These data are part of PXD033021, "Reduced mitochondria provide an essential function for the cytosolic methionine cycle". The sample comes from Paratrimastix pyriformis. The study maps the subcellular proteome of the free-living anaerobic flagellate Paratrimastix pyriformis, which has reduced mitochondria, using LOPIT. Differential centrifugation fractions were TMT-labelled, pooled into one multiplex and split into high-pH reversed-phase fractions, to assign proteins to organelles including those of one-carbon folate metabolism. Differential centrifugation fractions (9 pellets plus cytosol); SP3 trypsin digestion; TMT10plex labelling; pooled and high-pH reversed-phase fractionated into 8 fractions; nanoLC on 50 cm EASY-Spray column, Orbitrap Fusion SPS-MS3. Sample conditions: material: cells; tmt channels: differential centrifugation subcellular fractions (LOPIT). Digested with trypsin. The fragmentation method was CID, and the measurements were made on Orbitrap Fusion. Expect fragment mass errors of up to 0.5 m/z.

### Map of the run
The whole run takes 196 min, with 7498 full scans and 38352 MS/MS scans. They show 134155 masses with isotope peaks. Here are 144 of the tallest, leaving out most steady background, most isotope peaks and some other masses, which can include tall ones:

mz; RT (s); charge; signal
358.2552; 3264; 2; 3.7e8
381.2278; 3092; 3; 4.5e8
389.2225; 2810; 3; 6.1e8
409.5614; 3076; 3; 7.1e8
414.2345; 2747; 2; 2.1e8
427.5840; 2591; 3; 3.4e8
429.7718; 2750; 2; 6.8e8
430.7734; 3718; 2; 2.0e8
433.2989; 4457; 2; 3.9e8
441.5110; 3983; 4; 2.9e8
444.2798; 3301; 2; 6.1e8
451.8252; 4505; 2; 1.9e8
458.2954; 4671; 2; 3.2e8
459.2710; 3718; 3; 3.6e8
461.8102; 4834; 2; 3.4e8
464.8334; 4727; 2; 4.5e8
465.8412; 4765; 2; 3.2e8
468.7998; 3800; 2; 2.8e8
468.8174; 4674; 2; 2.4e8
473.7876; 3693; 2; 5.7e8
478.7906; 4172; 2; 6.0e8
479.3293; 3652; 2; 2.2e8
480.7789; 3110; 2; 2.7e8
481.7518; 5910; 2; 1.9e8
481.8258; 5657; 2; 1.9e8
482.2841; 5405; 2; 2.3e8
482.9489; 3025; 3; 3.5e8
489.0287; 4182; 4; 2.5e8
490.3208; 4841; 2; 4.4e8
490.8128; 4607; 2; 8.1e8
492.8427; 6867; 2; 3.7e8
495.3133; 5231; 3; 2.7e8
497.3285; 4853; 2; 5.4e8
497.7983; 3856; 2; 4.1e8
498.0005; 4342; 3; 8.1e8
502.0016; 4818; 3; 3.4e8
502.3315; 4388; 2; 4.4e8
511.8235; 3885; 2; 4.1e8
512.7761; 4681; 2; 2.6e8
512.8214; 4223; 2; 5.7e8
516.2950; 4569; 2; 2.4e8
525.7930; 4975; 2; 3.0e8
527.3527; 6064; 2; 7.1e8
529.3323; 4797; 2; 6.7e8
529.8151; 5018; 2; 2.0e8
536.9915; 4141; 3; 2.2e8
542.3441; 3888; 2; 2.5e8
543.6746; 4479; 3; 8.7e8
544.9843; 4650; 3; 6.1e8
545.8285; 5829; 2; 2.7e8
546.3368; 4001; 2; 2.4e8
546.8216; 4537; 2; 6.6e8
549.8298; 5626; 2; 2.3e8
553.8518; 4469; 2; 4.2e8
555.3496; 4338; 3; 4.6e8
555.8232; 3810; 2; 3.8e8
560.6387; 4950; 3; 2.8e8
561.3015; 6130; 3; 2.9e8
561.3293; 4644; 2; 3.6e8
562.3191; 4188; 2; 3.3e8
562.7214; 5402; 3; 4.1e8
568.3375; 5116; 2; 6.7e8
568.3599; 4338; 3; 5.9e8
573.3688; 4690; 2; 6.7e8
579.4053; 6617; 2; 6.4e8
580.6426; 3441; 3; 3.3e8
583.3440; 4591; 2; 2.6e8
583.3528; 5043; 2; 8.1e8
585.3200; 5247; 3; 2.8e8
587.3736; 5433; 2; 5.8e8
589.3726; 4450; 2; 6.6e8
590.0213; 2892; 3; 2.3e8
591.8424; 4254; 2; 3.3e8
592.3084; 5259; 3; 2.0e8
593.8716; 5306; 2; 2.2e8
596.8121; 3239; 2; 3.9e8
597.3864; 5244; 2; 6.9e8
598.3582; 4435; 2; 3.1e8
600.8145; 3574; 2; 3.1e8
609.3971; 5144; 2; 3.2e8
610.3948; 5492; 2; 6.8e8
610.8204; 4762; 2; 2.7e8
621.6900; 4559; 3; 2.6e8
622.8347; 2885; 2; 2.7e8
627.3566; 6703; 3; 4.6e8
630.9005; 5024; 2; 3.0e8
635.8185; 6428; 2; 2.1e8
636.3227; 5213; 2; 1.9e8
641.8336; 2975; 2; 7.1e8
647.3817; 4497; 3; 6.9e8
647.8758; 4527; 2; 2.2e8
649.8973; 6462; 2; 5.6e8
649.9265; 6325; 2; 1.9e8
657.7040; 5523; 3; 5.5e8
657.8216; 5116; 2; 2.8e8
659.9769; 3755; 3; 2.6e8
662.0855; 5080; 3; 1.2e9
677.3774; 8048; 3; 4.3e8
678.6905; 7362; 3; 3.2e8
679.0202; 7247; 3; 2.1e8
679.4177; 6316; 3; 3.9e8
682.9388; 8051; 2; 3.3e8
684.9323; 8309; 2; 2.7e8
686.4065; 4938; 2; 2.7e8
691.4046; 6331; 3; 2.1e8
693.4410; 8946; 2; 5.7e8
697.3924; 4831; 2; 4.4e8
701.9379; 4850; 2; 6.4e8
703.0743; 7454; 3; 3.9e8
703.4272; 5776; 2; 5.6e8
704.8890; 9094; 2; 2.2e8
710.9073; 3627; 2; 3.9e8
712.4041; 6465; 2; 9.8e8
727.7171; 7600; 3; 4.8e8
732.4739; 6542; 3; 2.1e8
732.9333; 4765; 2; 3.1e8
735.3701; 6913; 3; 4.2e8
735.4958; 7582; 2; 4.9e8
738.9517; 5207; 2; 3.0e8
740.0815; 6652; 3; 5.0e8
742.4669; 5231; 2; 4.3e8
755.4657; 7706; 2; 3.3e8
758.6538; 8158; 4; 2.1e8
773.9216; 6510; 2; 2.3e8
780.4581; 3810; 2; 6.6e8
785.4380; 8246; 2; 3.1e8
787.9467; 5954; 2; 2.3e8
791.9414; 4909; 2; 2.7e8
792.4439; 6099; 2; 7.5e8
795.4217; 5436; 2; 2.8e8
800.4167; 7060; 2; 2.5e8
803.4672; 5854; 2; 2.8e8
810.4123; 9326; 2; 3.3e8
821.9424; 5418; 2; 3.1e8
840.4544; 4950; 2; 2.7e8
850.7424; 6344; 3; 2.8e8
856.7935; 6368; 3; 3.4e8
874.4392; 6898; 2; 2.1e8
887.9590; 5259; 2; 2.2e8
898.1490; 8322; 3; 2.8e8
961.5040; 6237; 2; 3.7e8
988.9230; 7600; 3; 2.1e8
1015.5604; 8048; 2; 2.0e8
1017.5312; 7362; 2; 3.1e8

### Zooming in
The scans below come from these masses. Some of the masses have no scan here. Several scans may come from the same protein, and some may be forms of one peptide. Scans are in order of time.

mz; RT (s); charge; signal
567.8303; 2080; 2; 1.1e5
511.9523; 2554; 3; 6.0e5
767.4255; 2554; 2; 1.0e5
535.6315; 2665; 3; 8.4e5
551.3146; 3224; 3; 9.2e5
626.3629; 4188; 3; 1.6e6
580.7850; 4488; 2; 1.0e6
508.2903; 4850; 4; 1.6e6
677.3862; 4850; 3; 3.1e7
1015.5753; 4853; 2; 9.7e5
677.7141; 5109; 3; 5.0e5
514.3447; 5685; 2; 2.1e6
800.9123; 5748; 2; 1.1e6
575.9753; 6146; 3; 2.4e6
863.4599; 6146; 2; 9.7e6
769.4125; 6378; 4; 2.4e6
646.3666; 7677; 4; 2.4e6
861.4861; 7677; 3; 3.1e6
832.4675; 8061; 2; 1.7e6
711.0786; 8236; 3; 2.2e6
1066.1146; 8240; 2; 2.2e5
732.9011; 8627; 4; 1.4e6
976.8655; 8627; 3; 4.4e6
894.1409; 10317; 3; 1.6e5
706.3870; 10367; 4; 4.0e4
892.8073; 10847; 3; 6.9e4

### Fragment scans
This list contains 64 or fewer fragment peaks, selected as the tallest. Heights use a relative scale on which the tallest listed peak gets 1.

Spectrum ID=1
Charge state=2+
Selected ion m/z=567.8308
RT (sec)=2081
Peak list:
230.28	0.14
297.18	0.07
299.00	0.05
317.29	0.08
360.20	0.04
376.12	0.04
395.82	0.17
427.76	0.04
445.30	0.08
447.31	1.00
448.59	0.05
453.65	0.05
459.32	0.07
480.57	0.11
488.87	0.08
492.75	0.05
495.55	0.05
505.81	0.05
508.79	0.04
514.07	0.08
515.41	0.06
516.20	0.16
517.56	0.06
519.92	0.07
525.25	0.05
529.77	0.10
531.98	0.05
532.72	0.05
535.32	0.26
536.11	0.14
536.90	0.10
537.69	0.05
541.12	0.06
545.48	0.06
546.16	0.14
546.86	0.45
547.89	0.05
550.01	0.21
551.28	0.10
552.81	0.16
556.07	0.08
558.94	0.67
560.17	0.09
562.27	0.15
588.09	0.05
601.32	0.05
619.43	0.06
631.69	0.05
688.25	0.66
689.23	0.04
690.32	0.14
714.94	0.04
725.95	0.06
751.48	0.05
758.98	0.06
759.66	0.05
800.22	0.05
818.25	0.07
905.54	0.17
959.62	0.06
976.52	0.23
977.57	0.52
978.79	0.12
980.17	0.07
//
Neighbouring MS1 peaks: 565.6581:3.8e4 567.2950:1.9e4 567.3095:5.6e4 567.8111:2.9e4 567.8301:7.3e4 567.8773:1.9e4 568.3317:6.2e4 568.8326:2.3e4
Ions assigned: 376.12 = y1 +K(+229.16); 447.31 = y2 +A; 562.27 = y3 +D; 619.43 = y4 +G; 690.32 = y5 +A; 317.29 = b1 +(+229.16)-S; 445.30 = b2 +Q; 516.20 = b3 +A; 688.25 = b5 +GD; 601.32 = y4-H2O; 558.94 = p-H2O(2+); 689.23 = b5 isotope
Sequences that fit:
1. (+229.16)-SQAGDAK(+229.16) (99%)

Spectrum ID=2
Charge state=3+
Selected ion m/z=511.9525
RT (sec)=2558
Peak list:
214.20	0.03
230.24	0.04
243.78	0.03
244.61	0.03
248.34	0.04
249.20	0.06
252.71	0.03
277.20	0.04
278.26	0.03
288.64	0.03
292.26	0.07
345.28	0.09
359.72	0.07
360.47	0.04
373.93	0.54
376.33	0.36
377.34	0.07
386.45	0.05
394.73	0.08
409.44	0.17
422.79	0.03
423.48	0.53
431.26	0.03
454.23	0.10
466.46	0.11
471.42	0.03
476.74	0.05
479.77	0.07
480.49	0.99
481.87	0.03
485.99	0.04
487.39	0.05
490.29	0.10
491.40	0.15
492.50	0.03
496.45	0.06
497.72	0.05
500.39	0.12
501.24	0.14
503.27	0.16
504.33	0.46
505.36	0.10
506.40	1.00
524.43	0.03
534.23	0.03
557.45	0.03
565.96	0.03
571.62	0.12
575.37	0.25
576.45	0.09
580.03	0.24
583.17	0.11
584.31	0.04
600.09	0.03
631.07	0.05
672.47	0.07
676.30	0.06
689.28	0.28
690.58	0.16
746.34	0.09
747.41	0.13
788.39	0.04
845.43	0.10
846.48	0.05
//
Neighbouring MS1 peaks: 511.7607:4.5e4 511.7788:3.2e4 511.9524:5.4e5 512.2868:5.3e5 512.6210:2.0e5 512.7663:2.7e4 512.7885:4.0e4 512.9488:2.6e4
Ions assigned: 376.33 = y1 +K(+229.16); 504.33 = y2 +Q; 575.37 = y3 +A; 689.28 = y4 +N; 345.28 = y4(2+); 788.39 = y5 +V; 394.73 = y5(2+); 454.23 = b2 +(+229.16)-SH; 583.17 = b3 +E; 746.34 = b4 +Y; 373.93 = b4(2+); 845.43 = b5 +V; 423.48 = b5(2+); 480.49 = b6(2+) +N; 580.03 = b8(2+) +AQ; 377.34 = y1 isotope; 505.36 = y2 isotope; 576.45 = y3 isotope; 584.31 = b3 isotope; 846.48 = b5 isotope
Sequences that fit:
1. (+229.16)-SHEYVNAQK(+229.16) (99%)

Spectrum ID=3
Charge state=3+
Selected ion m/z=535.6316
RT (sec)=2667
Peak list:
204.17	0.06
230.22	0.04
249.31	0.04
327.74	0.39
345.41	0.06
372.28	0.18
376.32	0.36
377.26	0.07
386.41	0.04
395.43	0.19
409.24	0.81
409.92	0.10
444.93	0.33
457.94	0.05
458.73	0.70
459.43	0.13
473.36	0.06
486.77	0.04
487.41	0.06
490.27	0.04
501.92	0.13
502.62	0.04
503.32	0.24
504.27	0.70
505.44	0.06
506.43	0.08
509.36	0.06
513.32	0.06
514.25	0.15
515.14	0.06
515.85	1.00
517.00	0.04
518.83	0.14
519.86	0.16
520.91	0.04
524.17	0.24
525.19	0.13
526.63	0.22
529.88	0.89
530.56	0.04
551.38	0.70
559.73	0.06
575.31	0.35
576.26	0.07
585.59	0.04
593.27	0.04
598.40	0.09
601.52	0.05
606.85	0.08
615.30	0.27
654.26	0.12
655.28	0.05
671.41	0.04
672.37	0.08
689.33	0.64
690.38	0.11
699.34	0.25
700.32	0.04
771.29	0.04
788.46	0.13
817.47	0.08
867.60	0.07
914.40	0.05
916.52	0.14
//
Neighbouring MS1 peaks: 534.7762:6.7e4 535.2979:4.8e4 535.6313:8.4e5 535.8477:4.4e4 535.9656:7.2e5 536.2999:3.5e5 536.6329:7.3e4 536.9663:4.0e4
Against scan 2, this peptide measures about 71.04 Da heavier. Recurring here: that scan's y1, y2, y3, y4 and y5. Moved by the same mass, divided by the ion's charge: that scan's b3 to 654.26 (b4 here), b4 to 817.47 (b5 here), b4(2+) to 409.24 (b5(2+) here), b5 to 916.52 (b6 here), b5(2+) to 458.73 (b6(2+) here).
Ions assigned: 376.32 = y1 +K(+229.16); 504.27 = y2 +Q; 575.31 = y3 +A; 689.33 = y4 +N; 788.46 = y5 +V; 654.26 = b4; 327.74 = b4(2+); 817.47 = b5 +Y; 409.24 = b5(2+); 916.52 = b6 +V; 458.73 = b6(2+); 515.85 = b7(2+) +N; 551.38 = b8(2+) +A; 615.30 = b9(2+) +Q; 671.41 = y4-H2O; 672.37 = y4-NH3; 529.88 = p-H2O(3+); 377.26 = y1 isotope; 505.44 = y2 isotope; 576.26 = y3 isotope; 655.28 = b4 isotope; 690.38 = y4 isotope
Sequences that fit:
1. (+229.16)-ASHEYVNAQK(+229.16) (99%)

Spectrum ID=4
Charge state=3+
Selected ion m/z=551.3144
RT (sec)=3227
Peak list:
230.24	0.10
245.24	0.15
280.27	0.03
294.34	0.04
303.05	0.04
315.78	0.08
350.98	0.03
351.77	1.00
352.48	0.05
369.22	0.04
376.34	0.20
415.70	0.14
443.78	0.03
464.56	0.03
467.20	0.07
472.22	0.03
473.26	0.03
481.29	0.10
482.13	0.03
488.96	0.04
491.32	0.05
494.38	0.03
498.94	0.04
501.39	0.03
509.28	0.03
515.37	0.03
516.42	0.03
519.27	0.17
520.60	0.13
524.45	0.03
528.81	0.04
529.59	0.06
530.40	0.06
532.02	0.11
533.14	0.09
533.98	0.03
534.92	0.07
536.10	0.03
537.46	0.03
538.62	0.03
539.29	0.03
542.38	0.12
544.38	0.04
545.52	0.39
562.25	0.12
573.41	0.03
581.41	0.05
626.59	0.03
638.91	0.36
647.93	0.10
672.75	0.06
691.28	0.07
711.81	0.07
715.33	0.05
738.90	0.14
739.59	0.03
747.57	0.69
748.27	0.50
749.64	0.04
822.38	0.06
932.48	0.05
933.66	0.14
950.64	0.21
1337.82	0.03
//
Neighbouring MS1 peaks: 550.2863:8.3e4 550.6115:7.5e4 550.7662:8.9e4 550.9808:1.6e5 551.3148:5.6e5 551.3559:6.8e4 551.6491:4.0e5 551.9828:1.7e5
Ions assigned: 376.34 = y1 +K(+229.16); 491.32 = y2 +D; 562.25 = y3 +A; 691.28 = y4 +E; 822.38 = y5 +M; 950.64 = y6 +Q; 294.34 = b1(2+) +(+229.16)-K(+229.16); 351.77 = b2(2+) +D; 415.70 = b3(2+) +Q; 481.29 = b4(2+) +M; 581.41 = b6(2+) +EA; 638.91 = b7(2+) +D; 473.26 = y2-H2O; 544.38 = y3-H2O; 932.48 = y6-H2O; 545.52 = p-H2O(3+)
Sequences that fit:
1. (+229.16)-K(+229.16)DQMEADK(+229.16) (99%)

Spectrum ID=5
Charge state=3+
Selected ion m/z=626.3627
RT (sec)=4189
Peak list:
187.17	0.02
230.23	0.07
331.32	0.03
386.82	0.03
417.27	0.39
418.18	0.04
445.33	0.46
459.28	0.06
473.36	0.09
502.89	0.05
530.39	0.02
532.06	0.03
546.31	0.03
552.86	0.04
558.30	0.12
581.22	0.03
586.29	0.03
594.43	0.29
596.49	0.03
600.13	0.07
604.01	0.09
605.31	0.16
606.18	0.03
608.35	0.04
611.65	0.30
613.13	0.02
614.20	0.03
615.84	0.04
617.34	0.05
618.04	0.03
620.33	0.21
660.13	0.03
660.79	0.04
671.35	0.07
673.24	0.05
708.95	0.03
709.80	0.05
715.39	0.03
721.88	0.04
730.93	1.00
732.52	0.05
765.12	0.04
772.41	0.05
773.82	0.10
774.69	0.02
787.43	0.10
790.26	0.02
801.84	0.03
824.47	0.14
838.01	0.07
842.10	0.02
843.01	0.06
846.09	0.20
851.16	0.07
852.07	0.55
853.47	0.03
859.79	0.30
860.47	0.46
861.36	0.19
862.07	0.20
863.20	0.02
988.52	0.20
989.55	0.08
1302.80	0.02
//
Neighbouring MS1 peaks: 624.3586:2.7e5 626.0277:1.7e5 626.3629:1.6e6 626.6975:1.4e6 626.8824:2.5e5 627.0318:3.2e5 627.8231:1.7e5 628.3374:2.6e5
Ions assigned: 417.27 = y3 +IER; 445.33 = y5(2+) +K(+229.16)D; 502.89 = y6(2+) +D; 604.01 = y8(2+) +TT; 709.80 = y10(2+) +VI; 773.82 = y11(2+) +Q; 331.32 = b1 +(+229.16)-T; 459.28 = b2 +Q; 558.30 = b3 +V; 671.35 = b4 +I; 772.41 = b5 +T; 988.52 = b7 +TD; 730.93 = b9(2+) +K(+229.16)D; 787.43 = b10(2+) +I; 852.07 = b11(2+) +E; 530.39 = a3; 620.33 = p-H2O(3+); 418.18 = y3 isotope; 989.55 = b7 isotope
Sequences that fit:
1. (+229.16)-TQVITTDK(+229.16)DIER (99%)

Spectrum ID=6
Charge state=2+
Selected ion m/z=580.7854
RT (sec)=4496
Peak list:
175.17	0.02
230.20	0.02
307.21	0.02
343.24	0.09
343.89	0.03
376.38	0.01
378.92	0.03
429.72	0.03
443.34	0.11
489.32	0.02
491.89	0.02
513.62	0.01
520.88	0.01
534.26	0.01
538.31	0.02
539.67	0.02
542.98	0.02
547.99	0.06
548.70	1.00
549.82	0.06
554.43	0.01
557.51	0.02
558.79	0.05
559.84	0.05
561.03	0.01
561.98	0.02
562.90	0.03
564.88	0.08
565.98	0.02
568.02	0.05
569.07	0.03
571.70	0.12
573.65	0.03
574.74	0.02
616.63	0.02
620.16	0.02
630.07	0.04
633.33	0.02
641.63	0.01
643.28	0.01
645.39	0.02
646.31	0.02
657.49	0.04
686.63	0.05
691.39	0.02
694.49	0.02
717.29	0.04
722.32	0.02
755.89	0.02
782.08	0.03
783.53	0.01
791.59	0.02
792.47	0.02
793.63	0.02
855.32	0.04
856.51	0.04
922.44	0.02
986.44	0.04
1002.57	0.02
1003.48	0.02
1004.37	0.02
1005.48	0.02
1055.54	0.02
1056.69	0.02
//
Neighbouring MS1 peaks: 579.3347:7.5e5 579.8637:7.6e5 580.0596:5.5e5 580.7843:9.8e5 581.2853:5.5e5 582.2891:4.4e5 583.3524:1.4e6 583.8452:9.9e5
Ions assigned: none
Sequences that fit: no confident match

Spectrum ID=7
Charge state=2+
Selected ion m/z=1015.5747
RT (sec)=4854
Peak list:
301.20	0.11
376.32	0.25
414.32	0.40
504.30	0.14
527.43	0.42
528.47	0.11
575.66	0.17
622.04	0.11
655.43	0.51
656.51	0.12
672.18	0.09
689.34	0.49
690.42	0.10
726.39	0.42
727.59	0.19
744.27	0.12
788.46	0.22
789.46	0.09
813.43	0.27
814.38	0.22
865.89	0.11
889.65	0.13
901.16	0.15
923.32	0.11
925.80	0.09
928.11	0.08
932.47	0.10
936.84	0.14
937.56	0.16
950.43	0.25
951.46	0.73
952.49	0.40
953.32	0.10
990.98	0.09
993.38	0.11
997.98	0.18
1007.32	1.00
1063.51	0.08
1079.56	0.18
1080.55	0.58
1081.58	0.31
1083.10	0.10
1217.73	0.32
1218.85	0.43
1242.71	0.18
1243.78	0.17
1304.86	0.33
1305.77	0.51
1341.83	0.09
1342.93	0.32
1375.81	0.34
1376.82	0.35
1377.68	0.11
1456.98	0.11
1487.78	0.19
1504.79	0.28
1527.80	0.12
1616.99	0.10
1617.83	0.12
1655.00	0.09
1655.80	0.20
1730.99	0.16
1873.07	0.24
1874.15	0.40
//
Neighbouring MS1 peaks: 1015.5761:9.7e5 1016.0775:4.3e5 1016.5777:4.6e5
Against scan 3, this peptide measures about 425.26 Da heavier. The peaks in common include scan 3's y1, y2, y4 and y5. Shifted by that mass, divided by the ion's charge: scan 3's b4 to 1079.56 (b8 here), b5 to 1242.71 (b9 here), b5(2+) to 622.04 (b9(2+) here), b6 to 1341.83 (b10 here).
Ions assigned: 376.32 = y1 +K(+229.16); 504.30 = y2 +Q; 689.34 = y4 +NA; 788.46 = y5 +V; 951.46 = y6 +Y; 1080.55 = y7 +E; 1217.73 = y8 +H; 1304.86 = y9 +S; 1375.81 = y10 +A; 1616.99 = y12 +LQ; 301.20 = b1 +(+229.16)-A; 414.32 = b2 +L; 527.43 = b3 +L; 655.43 = b4 +Q; 726.39 = b5 +A; 813.43 = b6 +S; 950.43 = b7 +H; 1079.56 = b8 +E; 1242.71 = b9 +Y; 622.04 = b9(2+); 1341.83 = b10 +V; 1655.00 = b13 +NAQ; 1063.51 = y7-NH3; 932.47 = b7-H2O; 528.47 = b3 isotope; 656.51 = b4 isotope; 690.42 = y4 isotope; 789.46 = y5 isotope; 952.49 = y6 isotope; 1081.58 = y7 isotope; 1243.78 = b9 isotope; 1376.82 = y10 isotope; 1617.83 = y12 isotope
Sequences that fit:
1. (+229.16)-ALLQASHEYVNAQK(+229.16) (99%)

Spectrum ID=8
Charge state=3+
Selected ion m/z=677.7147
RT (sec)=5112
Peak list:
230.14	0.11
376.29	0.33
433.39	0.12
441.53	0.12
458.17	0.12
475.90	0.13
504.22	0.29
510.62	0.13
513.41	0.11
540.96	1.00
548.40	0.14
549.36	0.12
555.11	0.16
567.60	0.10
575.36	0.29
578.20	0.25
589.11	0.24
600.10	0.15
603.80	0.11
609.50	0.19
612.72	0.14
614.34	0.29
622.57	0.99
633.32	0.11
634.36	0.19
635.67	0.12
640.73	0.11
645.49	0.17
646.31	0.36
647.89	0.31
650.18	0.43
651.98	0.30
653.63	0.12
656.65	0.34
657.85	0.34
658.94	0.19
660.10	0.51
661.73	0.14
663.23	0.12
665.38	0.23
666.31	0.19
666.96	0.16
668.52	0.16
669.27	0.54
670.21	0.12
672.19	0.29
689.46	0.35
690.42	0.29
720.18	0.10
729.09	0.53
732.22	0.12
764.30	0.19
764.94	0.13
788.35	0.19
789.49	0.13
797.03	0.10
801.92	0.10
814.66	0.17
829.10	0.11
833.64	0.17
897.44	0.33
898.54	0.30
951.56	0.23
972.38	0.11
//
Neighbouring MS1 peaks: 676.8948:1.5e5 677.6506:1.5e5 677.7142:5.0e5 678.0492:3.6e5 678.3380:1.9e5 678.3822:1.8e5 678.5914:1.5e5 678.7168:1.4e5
Compared with scan 7, this peptide measures about 0.99 Da heavier. The peaks in common include that scan's y1, y2, y4 and y5.
Ions assigned: 376.29 = y1 +K(+229.16); 504.22 = y2 +Q; 575.36 = y3 +A; 689.46 = y4 +N; 788.35 = y5 +V; 609.50 = y8(2+) +HEY; 622.57 = b9(2+); 729.09 = b11(2+) +VN; 540.96 = y7(2+) or b8(2+); 951.56 = y6 or b7
Sequences that fit:
1. (+229.16)-ALLQ(+0.98)ASHEYVNAQK(+229.16) (90%)

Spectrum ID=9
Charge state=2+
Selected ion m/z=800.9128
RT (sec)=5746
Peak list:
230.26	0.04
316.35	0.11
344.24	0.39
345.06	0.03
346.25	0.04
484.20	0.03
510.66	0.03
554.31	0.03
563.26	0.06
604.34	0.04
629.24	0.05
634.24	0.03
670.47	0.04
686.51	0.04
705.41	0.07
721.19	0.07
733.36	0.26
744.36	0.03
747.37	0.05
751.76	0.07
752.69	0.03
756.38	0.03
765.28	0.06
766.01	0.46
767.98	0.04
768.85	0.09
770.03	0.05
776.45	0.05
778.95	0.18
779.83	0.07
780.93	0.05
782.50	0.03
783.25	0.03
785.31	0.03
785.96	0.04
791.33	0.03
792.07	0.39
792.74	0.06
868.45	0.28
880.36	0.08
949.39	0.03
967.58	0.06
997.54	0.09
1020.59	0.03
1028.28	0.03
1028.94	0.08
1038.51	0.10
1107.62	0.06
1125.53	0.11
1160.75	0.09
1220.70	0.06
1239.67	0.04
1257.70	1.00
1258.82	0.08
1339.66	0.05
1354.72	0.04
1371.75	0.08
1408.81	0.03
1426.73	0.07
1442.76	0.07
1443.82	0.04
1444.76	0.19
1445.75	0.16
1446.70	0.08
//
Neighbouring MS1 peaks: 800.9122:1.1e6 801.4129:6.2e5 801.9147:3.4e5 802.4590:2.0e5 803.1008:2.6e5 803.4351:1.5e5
Ions assigned: 563.26 = y5; 868.45 = y8 +FSA; 997.54 = y9 +E; 1160.75 = y10 +Y; 1257.70 = y11 +P; 344.24 = b1 +(+229.16)-N; 604.34 = b3 +PY; 733.36 = b4 +E; 880.36 = b5 +F; 967.58 = b6 +S; 1038.51 = b7 +A; 1125.53 = b8 +S; 1339.66 = b10 +LT; 1426.73 = b11 +S; 346.25 = y3-NH3; 1239.67 = y11-H2O; 949.39 = b6-H2O; 1020.59 = b7-H2O; 1107.62 = b8-H2O; 1220.70 = b9-H2O; 1408.81 = b11-H2O; 316.35 = a1; 705.41 = a4; 792.07 = p-H2O(2+); 1258.82 = y11 isotope
Sequences that fit:
1. (+229.16)-NPYEFSASLTSR (99%)

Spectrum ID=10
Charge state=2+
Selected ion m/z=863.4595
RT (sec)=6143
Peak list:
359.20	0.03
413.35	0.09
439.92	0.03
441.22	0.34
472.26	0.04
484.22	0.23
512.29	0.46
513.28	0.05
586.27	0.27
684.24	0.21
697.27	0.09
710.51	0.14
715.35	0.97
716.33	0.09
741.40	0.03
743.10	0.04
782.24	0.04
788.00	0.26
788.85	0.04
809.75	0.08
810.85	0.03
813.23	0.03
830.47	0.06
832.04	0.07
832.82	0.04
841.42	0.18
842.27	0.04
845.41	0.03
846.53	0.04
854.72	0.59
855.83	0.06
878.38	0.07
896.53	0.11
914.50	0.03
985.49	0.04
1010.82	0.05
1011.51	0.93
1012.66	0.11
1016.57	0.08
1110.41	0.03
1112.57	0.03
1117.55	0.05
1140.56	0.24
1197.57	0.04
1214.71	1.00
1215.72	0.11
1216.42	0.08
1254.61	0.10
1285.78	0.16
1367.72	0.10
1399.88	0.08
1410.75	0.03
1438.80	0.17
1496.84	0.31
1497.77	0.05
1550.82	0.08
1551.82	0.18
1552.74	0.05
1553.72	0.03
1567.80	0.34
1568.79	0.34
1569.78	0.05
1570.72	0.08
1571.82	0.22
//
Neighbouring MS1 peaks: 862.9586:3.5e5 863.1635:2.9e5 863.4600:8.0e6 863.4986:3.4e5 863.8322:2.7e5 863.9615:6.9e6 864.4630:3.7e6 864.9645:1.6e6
Ions assigned: 359.20 = y3 +AIR; 472.26 = y4 +L; 586.27 = y5 +N; 715.35 = y6 +E; 830.47 = y7 +D; 1016.57 = y8 +W; 1117.55 = y9 +T; 1214.71 = y10 +P; 1285.78 = y11 +A; 1399.88 = y12 +N; 441.22 = b2 +(+229.16)-PN; 512.29 = b3 +A; 710.51 = b5 +PT; 896.53 = b6 +W; 1011.51 = b7 +D; 1140.56 = b8 +E; 1254.61 = b9 +N; 1367.72 = b10 +L; 1438.80 = b11 +A; 1551.82 = b12 +I; 1197.57 = y10-NH3; 878.38 = b6-H2O; 413.35 = a2; 484.22 = a3; 1112.57 = a8; 1410.75 = a11; 854.72 = p-H2O(2+); 513.28 = b3 isotope; 716.33 = y6 isotope; 1012.66 = b7 isotope; 1215.72 = y10 isotope; 1552.74 = b12 isotope
Sequences that fit:
1. (+229.16)-PNAPTWDENLAIR (99%)

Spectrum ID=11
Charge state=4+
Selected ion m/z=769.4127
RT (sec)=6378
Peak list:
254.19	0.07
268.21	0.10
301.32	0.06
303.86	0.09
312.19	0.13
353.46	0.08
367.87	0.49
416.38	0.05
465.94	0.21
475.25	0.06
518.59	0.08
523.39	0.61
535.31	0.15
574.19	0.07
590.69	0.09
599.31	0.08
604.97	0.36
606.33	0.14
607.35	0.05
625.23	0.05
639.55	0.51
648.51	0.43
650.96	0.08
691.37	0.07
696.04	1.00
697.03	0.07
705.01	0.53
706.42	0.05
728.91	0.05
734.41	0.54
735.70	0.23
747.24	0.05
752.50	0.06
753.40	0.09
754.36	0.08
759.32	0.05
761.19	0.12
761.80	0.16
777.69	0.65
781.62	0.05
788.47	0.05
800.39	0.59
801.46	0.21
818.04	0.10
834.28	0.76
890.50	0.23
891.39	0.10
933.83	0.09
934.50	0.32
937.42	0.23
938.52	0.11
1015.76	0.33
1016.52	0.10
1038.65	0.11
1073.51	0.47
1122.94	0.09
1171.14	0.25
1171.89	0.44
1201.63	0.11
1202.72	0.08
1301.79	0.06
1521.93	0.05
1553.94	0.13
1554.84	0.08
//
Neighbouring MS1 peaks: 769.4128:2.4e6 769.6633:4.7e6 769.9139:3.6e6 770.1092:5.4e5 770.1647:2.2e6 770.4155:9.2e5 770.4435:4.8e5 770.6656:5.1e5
Ions assigned: 475.25 = y5; 574.19 = y6 +V; 800.39 = y8 +PE; 937.42 = y9 +H; 1038.65 = y10 +T; 1201.63 = y11 +Y; 650.96 = y12(2+) +V; 728.91 = y14(2+) +GV; 777.69 = y15(2+) +P; 518.59 = y15(3+); 834.28 = y16(2+) +I; 890.50 = y17(2+) +I; 934.50 = y18(2+) +S; 1015.76 = y19(2+) +Y; 1073.51 = y20(2+) +D; 1122.94 = y21(2+) +V; 1171.14 = y22(2+) +P; 301.32 = b1 +(+229.16)-A; 535.31 = b3 +PH; 268.21 = b3(2+); 606.33 = b4 +A; 303.86 = b4(2+); 734.41 = b5 +Q; 367.87 = b5(2+); 416.38 = b6(2+) +P; 465.94 = b7(2+) +V; 523.39 = b8(2+) +D; 604.97 = b9(2+) +Y; 648.51 = b10(2+) +S; 705.01 = b11(2+) +I; 1521.93 = b12 +I; 761.80 = b12(2+); 691.37 = y13-H2O(2+); 706.42 = a5; 607.35 = b4 isotope; 801.46 = y8 isotope; 938.52 = y9 isotope; 1202.72 = y11 isotope
Sequences that fit:
1. (+229.16)-APHAQPVDYSIIPGVVYTHPEVGSVGR (99%)

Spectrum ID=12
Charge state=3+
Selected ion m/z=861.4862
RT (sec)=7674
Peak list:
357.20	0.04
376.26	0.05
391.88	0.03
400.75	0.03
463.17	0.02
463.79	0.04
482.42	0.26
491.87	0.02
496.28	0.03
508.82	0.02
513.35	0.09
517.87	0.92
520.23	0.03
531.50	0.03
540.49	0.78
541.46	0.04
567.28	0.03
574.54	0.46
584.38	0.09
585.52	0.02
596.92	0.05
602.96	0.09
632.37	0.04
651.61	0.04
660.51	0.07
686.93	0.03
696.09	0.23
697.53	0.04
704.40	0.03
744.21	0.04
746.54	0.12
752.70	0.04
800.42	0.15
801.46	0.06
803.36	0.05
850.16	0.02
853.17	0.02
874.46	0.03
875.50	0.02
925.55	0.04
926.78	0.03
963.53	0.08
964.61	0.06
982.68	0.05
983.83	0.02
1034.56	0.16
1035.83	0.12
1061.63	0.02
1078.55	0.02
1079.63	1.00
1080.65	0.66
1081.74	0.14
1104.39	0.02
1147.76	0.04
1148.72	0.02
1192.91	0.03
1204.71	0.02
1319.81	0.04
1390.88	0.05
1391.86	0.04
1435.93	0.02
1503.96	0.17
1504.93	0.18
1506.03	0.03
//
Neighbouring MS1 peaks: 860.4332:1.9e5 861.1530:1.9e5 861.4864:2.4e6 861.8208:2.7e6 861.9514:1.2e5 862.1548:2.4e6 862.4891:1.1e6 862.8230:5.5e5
Ions assigned: 376.26 = y1 +K(+229.16); 513.35 = y2 +H; 584.38 = y3 +A; 697.53 = y4 +L; 925.55 = y6 +PM; 982.68 = y7 +G; 491.87 = y7(2+); 1079.63 = y8 +P; 540.49 = y8(2+); 596.92 = y9(2+) +I; 632.37 = y10(2+) +A; 1435.93 = y12 +GD; 800.42 = b6; 963.53 = b7 +Y; 482.42 = b7(2+); 1034.56 = b8 +A; 517.87 = b8(2+); 1147.76 = b9 +I; 574.54 = b9(2+); 1204.71 = b10 +G; 602.96 = b10(2+); 1319.81 = b11 +D; 660.51 = b11(2+); 1390.88 = b12 +A; 696.09 = b12(2+); 1503.96 = b13 +I; 1035.83 = b19(2+); 496.28 = y2-NH3; 1061.63 = y8-H2O; 686.93 = b12-H2O(2+); 585.52 = y3 isotope; 801.46 = b6 isotope; 983.83 = y7 isotope; 1080.65 = y8 isotope; 1148.72 = b9 isotope; 1391.86 = b12 isotope; 1504.93 = b13 isotope
Sequences that fit:
1. (+229.16)-TSVPSVYAIGDAIPGPMLAHK(+229.16) (99%)

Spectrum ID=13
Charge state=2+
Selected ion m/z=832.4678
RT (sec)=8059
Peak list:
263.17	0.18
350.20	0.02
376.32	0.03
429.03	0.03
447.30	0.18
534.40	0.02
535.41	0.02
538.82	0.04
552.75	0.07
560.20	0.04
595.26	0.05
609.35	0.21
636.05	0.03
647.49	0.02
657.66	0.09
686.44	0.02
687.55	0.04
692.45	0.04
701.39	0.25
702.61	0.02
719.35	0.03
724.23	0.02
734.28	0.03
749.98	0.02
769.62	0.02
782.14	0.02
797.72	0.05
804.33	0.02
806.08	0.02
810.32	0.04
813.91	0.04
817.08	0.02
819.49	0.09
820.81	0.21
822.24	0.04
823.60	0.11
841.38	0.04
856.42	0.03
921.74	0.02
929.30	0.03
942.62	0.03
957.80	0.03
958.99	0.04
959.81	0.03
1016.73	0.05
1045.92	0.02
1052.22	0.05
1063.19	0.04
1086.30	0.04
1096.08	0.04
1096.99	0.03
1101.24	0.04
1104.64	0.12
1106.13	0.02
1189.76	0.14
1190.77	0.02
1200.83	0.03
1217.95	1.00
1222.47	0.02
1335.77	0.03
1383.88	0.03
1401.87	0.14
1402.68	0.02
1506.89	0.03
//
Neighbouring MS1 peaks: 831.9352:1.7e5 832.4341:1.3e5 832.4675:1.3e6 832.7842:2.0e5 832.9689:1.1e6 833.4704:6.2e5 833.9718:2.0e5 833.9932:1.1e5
Ions assigned: 263.17 = y2 +PF; 350.20 = y3 +S; 447.30 = y4 +P; 560.20 = y5 +I; 1335.77 = y11; 856.42 = b5; 1104.64 = b7 +TF; 1217.95 = b8 +I; 609.35 = b8(2+); 1401.87 = b10 +PS; 701.39 = b10(2+); 1200.83 = b8-NH3; 1383.88 = b10-H2O; 1189.76 = a8; 823.60 = p-H2O(2+); 1402.68 = b10 isotope
Sequences that fit:
1. (+229.16)-VIREETFIPSPF (99%)

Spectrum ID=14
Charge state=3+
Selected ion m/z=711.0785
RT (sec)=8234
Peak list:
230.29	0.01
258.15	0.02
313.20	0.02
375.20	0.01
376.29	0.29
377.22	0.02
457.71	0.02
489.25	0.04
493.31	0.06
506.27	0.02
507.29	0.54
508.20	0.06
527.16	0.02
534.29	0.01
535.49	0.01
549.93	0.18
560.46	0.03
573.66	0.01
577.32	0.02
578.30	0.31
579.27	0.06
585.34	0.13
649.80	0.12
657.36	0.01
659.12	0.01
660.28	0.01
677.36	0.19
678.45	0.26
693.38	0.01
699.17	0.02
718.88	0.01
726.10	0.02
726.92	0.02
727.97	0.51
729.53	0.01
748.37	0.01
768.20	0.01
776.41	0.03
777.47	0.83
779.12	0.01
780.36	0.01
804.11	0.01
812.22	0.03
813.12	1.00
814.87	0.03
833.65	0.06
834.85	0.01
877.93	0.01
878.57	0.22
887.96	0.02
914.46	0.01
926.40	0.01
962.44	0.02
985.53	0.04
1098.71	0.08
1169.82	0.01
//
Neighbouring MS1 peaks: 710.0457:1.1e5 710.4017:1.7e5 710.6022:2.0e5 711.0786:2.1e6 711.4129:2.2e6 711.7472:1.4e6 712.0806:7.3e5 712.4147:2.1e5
Ions assigned: 376.29 = y1 +K(+229.16); 507.29 = y2 +M; 578.30 = y3 +A; 677.36 = y4 +V; 776.41 = y5 +V; 833.65 = y6 +G; 962.44 = y7 +E; 985.53 = b9; 493.31 = b9(2+); 1098.71 = b10 +I; 549.93 = b10(2+); 585.34 = b11(2+) +A; 649.80 = b12(2+) +E; 678.45 = b13(2+) +G; 727.97 = b14(2+) +V; 777.47 = b15(2+) +V; 813.12 = b16(2+) +A; 878.57 = b17(2+) +M; 489.25 = y2-H2O; 560.46 = y3-H2O; 377.22 = y1 isotope; 508.20 = y2 isotope; 579.27 = y3 isotope; 834.85 = y6 isotope
Sequences that fit:
1. (+229.16)-TIGGVAGEAIAEGVVAMK(+229.16) (99%)

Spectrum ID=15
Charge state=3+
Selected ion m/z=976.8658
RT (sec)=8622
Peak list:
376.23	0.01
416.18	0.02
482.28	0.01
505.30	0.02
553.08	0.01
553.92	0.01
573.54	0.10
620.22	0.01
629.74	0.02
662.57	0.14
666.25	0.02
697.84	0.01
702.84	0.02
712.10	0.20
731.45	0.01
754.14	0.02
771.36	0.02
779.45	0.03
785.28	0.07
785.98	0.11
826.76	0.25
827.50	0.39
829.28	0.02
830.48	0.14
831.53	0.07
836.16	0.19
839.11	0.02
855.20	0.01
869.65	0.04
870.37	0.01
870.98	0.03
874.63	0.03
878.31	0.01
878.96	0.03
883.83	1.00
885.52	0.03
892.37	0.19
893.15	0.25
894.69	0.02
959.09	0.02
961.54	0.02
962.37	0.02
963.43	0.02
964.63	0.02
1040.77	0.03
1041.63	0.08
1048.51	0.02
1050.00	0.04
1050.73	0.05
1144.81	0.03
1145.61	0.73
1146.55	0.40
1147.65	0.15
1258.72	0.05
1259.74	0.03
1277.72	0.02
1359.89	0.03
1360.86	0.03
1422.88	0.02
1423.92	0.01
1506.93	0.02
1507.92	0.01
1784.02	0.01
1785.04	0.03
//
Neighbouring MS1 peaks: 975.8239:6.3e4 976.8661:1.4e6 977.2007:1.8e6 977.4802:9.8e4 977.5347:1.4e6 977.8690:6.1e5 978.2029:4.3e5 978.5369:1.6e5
Ions assigned: 505.30 = y2 +EK(+229.16); 830.48 = y5 +PID; 961.54 = y6 +M; 1145.61 = y8 +PS; 573.54 = y8(2+); 1258.72 = y9 +L; 629.74 = y9(2+); 1359.89 = y10 +T; 1506.93 = y11 +F; 779.45 = b5; 662.57 = b11(2+); 1422.88 = b12 +V; 712.10 = b12(2+); 836.16 = b14(2+) +FT; 1784.02 = b15 +L; 1050.00 = b18(2+) +PSM; 874.63 = b6-H2O; 826.76 = b14-H2O(2+); 883.83 = b15-H2O(2+); 892.37 = b15(2+) or b6; 831.53 = y5 isotope; 1146.55 = y8 isotope; 1259.74 = y9 isotope; 1360.86 = y10 isotope; 1423.92 = b12 isotope; 1507.92 = y11 isotope
Sequences that fit:
1. (+229.16)-ADHIIIATGSDVFTLPSMPIDEK(+229.16) (99%)

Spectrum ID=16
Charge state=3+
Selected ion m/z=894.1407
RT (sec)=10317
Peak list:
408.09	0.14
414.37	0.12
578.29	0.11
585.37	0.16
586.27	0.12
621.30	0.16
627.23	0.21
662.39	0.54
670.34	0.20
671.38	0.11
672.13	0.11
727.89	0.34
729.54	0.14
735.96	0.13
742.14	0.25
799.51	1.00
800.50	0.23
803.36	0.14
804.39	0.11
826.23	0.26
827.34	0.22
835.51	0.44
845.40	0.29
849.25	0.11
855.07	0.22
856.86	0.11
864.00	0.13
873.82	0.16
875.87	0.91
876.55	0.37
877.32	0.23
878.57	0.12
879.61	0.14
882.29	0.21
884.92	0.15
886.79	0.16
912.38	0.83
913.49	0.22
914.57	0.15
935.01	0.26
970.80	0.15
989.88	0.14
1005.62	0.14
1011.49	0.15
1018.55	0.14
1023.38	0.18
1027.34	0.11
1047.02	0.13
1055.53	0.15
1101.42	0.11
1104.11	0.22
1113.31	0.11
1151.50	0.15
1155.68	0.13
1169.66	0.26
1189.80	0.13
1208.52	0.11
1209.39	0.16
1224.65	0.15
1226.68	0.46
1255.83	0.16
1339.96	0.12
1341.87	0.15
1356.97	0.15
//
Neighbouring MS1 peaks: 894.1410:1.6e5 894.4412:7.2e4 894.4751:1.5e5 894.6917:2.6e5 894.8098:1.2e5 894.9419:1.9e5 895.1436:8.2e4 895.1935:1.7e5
Ions assigned: 627.23 = y4; 742.14 = y5 +D; 912.38 = y7 +GL; 1169.66 = y10 +GTV; 1226.68 = y11 +G; 670.34 = y12(2+) +L; 585.37 = b3 +(+229.16)-ELI; 799.51 = b5 +TI; 1155.68 = b9; 1341.87 = b11 +SV; 727.89 = b12(2+) +L; 884.92 = b16(2+); 1151.50 = y10-H2O; 878.57 = b6-H2O; 1224.65 = b10-H2O; 662.39 = b11-H2O(2+); 875.87 = b16-H2O(2+); 835.51 = y16(2+) or b15(2+); 1011.49 = y8 or b7; 800.50 = b5 isotope
Sequences that fit:
1. (+229.16)-ELITIPDGSSVLGGTVGLDW(+3.99)FDR (85%)

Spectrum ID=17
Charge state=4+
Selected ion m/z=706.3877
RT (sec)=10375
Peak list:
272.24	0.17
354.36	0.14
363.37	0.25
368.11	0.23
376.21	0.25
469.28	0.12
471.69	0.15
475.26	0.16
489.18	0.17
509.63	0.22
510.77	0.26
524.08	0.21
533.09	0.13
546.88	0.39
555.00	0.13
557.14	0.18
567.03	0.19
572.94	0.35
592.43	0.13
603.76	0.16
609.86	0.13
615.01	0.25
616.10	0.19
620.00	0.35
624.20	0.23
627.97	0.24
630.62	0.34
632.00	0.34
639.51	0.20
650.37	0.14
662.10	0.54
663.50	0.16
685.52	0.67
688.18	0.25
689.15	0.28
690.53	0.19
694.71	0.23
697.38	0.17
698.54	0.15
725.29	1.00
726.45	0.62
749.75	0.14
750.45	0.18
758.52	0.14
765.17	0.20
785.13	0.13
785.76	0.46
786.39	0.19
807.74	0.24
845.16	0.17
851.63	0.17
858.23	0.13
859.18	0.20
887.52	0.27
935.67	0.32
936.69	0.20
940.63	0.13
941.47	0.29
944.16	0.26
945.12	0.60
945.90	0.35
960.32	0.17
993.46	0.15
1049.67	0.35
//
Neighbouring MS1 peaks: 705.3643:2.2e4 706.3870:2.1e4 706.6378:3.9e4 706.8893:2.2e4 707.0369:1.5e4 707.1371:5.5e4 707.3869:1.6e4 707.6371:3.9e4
Ions assigned: 272.24 = y2 +PR; 557.14 = y5 +TAL; 725.29 = y7 +PA; 363.37 = y7(2+); 935.67 = y9 +PL; 475.26 = b7(2+); 510.77 = b8(2+) +A; 620.00 = b10(2+) +AF; 685.52 = b11(2+) +M; 785.76 = b13(2+) +EA; 859.18 = b14(2+) +F; 887.52 = b15(2+) +G; 1049.67 = y10 or b18(2+); 726.45 = y7 isotope; 936.69 = y9 isotope
Sequences that fit:
1. (+229.16)-LHEAGLVAAFMEAFGNPLPATALPR (98%)

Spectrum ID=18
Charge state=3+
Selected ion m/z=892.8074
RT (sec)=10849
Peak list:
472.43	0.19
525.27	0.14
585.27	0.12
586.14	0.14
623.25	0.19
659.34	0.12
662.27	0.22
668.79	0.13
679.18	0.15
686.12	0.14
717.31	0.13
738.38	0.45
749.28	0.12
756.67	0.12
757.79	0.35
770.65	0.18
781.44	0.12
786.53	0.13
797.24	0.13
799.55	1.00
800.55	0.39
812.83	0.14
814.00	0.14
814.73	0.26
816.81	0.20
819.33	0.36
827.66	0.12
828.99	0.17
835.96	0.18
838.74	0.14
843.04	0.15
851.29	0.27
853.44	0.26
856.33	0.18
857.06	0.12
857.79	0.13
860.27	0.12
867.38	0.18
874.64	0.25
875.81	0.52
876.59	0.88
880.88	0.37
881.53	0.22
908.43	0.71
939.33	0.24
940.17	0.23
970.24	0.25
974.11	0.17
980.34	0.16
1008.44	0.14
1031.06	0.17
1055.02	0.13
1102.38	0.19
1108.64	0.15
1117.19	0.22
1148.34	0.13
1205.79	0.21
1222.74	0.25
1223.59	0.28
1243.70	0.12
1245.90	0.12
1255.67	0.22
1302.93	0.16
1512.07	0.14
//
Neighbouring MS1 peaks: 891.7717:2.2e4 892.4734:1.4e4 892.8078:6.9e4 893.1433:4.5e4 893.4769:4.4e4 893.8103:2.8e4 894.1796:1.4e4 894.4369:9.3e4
Against scan 16, this peptide measures about 4.00 Da lighter. Recurring here: scan 16's b3 and b5. Shifted by that mass: that scan's y4 to 623.25, y5 to 738.38, y7 to 908.43, y11 to 1222.74.
Ions assigned: 623.25 = y4; 738.38 = y5 +D; 851.29 = y6 +L; 908.43 = y7 +G; 1108.64 = y9 +TV; 1222.74 = y11 +GG; 939.33 = y18(2+); 472.43 = b2 +(+229.16)-EL; 585.27 = b3 +I; 799.55 = b5 +TI; 1512.07 = b13; 756.67 = b13(2+); 835.96 = b15(2+) +GT; 970.24 = b18(2+) +VGL; 781.44 = b5-H2O; 875.81 = b16-H2O(2+); 800.55 = b5 isotope
Sequences that fit:
1. (+229.16)-ELITIPDGSSVLGGTVGLDWFDR (99%)

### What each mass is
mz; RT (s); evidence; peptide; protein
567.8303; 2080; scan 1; (+229.16)-SQAGDAK(+229.16); Dihydrolipoyl dehydrogenase (B0F477)
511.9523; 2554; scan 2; (+229.16)-SHEYVNAQK(+229.16); Dihydrolipoyl dehydrogenase (B0F477)
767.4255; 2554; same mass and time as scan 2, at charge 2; (+229.16)-SHEYVNAQK(+229.16); Dihydrolipoyl dehydrogenase (B0F477)
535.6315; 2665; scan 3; (+229.16)-ASHEYVNAQK(+229.16); Dihydrolipoyl dehydrogenase (B0F477)
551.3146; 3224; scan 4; (+229.16)-K(+229.16)DQMEADK(+229.16); Dihydrolipoyl dehydrogenase (B0F477)
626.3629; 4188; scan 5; (+229.16)-TQVITTDK(+229.16)DIER; AB-hydrolase YheT (A0ABQ8UM90)
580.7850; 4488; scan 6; unknown; -
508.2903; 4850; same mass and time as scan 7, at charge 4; (+229.16)-ALLQASHEYVNAQK(+229.16); Dihydrolipoyl dehydrogenase (B0F477)
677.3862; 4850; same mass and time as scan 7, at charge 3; (+229.16)-ALLQASHEYVNAQK(+229.16); Dihydrolipoyl dehydrogenase (B0F477)
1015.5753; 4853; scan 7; (+229.16)-ALLQASHEYVNAQK(+229.16); Dihydrolipoyl dehydrogenase (B0F477)
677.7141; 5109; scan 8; (+229.16)-ALLQ(+0.98)ASHEYVNAQK(+229.16); Dihydrolipoyl dehydrogenase (B0F477)
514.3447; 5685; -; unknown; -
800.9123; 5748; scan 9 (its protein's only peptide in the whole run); (+229.16)-NPYEFSASLTSR; DUF7886 domain-containing protein (A0ABQ8URA0) (rests on one peptide)
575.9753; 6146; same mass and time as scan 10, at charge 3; (+229.16)-PNAPTWDENLAIR; AB-hydrolase YheT (A0ABQ8UM90)
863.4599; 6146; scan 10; (+229.16)-PNAPTWDENLAIR; AB-hydrolase YheT (A0ABQ8UM90)
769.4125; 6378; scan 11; (+229.16)-APHAQPVDYSIIPGVVYTHPEVGSVGR; Dihydrolipoyl dehydrogenase (B0F477)
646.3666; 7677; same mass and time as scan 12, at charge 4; (+229.16)-TSVPSVYAIGDAIPGPMLAHK(+229.16); Dihydrolipoyl dehydrogenase (B0F477)
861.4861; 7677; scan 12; (+229.16)-TSVPSVYAIGDAIPGPMLAHK(+229.16); Dihydrolipoyl dehydrogenase (B0F477)
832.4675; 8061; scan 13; (+229.16)-VIREETFIPSPF; AB-hydrolase YheT (A0ABQ8UM90)
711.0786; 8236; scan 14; (+229.16)-TIGGVAGEAIAEGVVAMK(+229.16); Dihydrolipoyl dehydrogenase (B0F477)
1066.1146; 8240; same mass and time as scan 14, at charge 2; (+229.16)-TIGGVAGEAIAEGVVAMK(+229.16); Dihydrolipoyl dehydrogenase (B0F477)
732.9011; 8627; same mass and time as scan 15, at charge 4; (+229.16)-ADHIIIATGSDVFTLPSMPIDEK(+229.16); Dihydrolipoyl dehydrogenase (B0F477)
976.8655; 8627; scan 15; (+229.16)-ADHIIIATGSDVFTLPSMPIDEK(+229.16); Dihydrolipoyl dehydrogenase (B0F477)
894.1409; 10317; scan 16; (+229.16)-ELITIPDGSSVLGGTVGLDW(+3.99)FDR; AB-hydrolase YheT (A0ABQ8UM90)
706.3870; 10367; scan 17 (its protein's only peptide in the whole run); (+229.16)-LHEAGLVAAFMEAFGNPLPATALPR; DUF913 domain-containing protein (A0ABQ8U504) (rests on one peptide)
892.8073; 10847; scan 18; (+229.16)-ELITIPDGSSVLGGTVGLDWFDR; AB-hydrolase YheT (A0ABQ8UM90)

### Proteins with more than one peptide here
- Scans 1, 2, 3, 4, 7, 8, 11, 12, 14 and 15: 9 peptides of Dihydrolipoyl dehydrogenase (B0F477). These scans cover residues 50-63, 126-132, 136-158, 263-270, 307-327, 342-368 and 419-436 of its 472 residues.
- Scans 5, 10, 13, 16 and 18: 4 peptides of AB-hydrolase YheT (PAPYR_4699, A0ABQ8UM90). These scans cover residues 31-54, 84-106 and 376-388 of its 391 residues.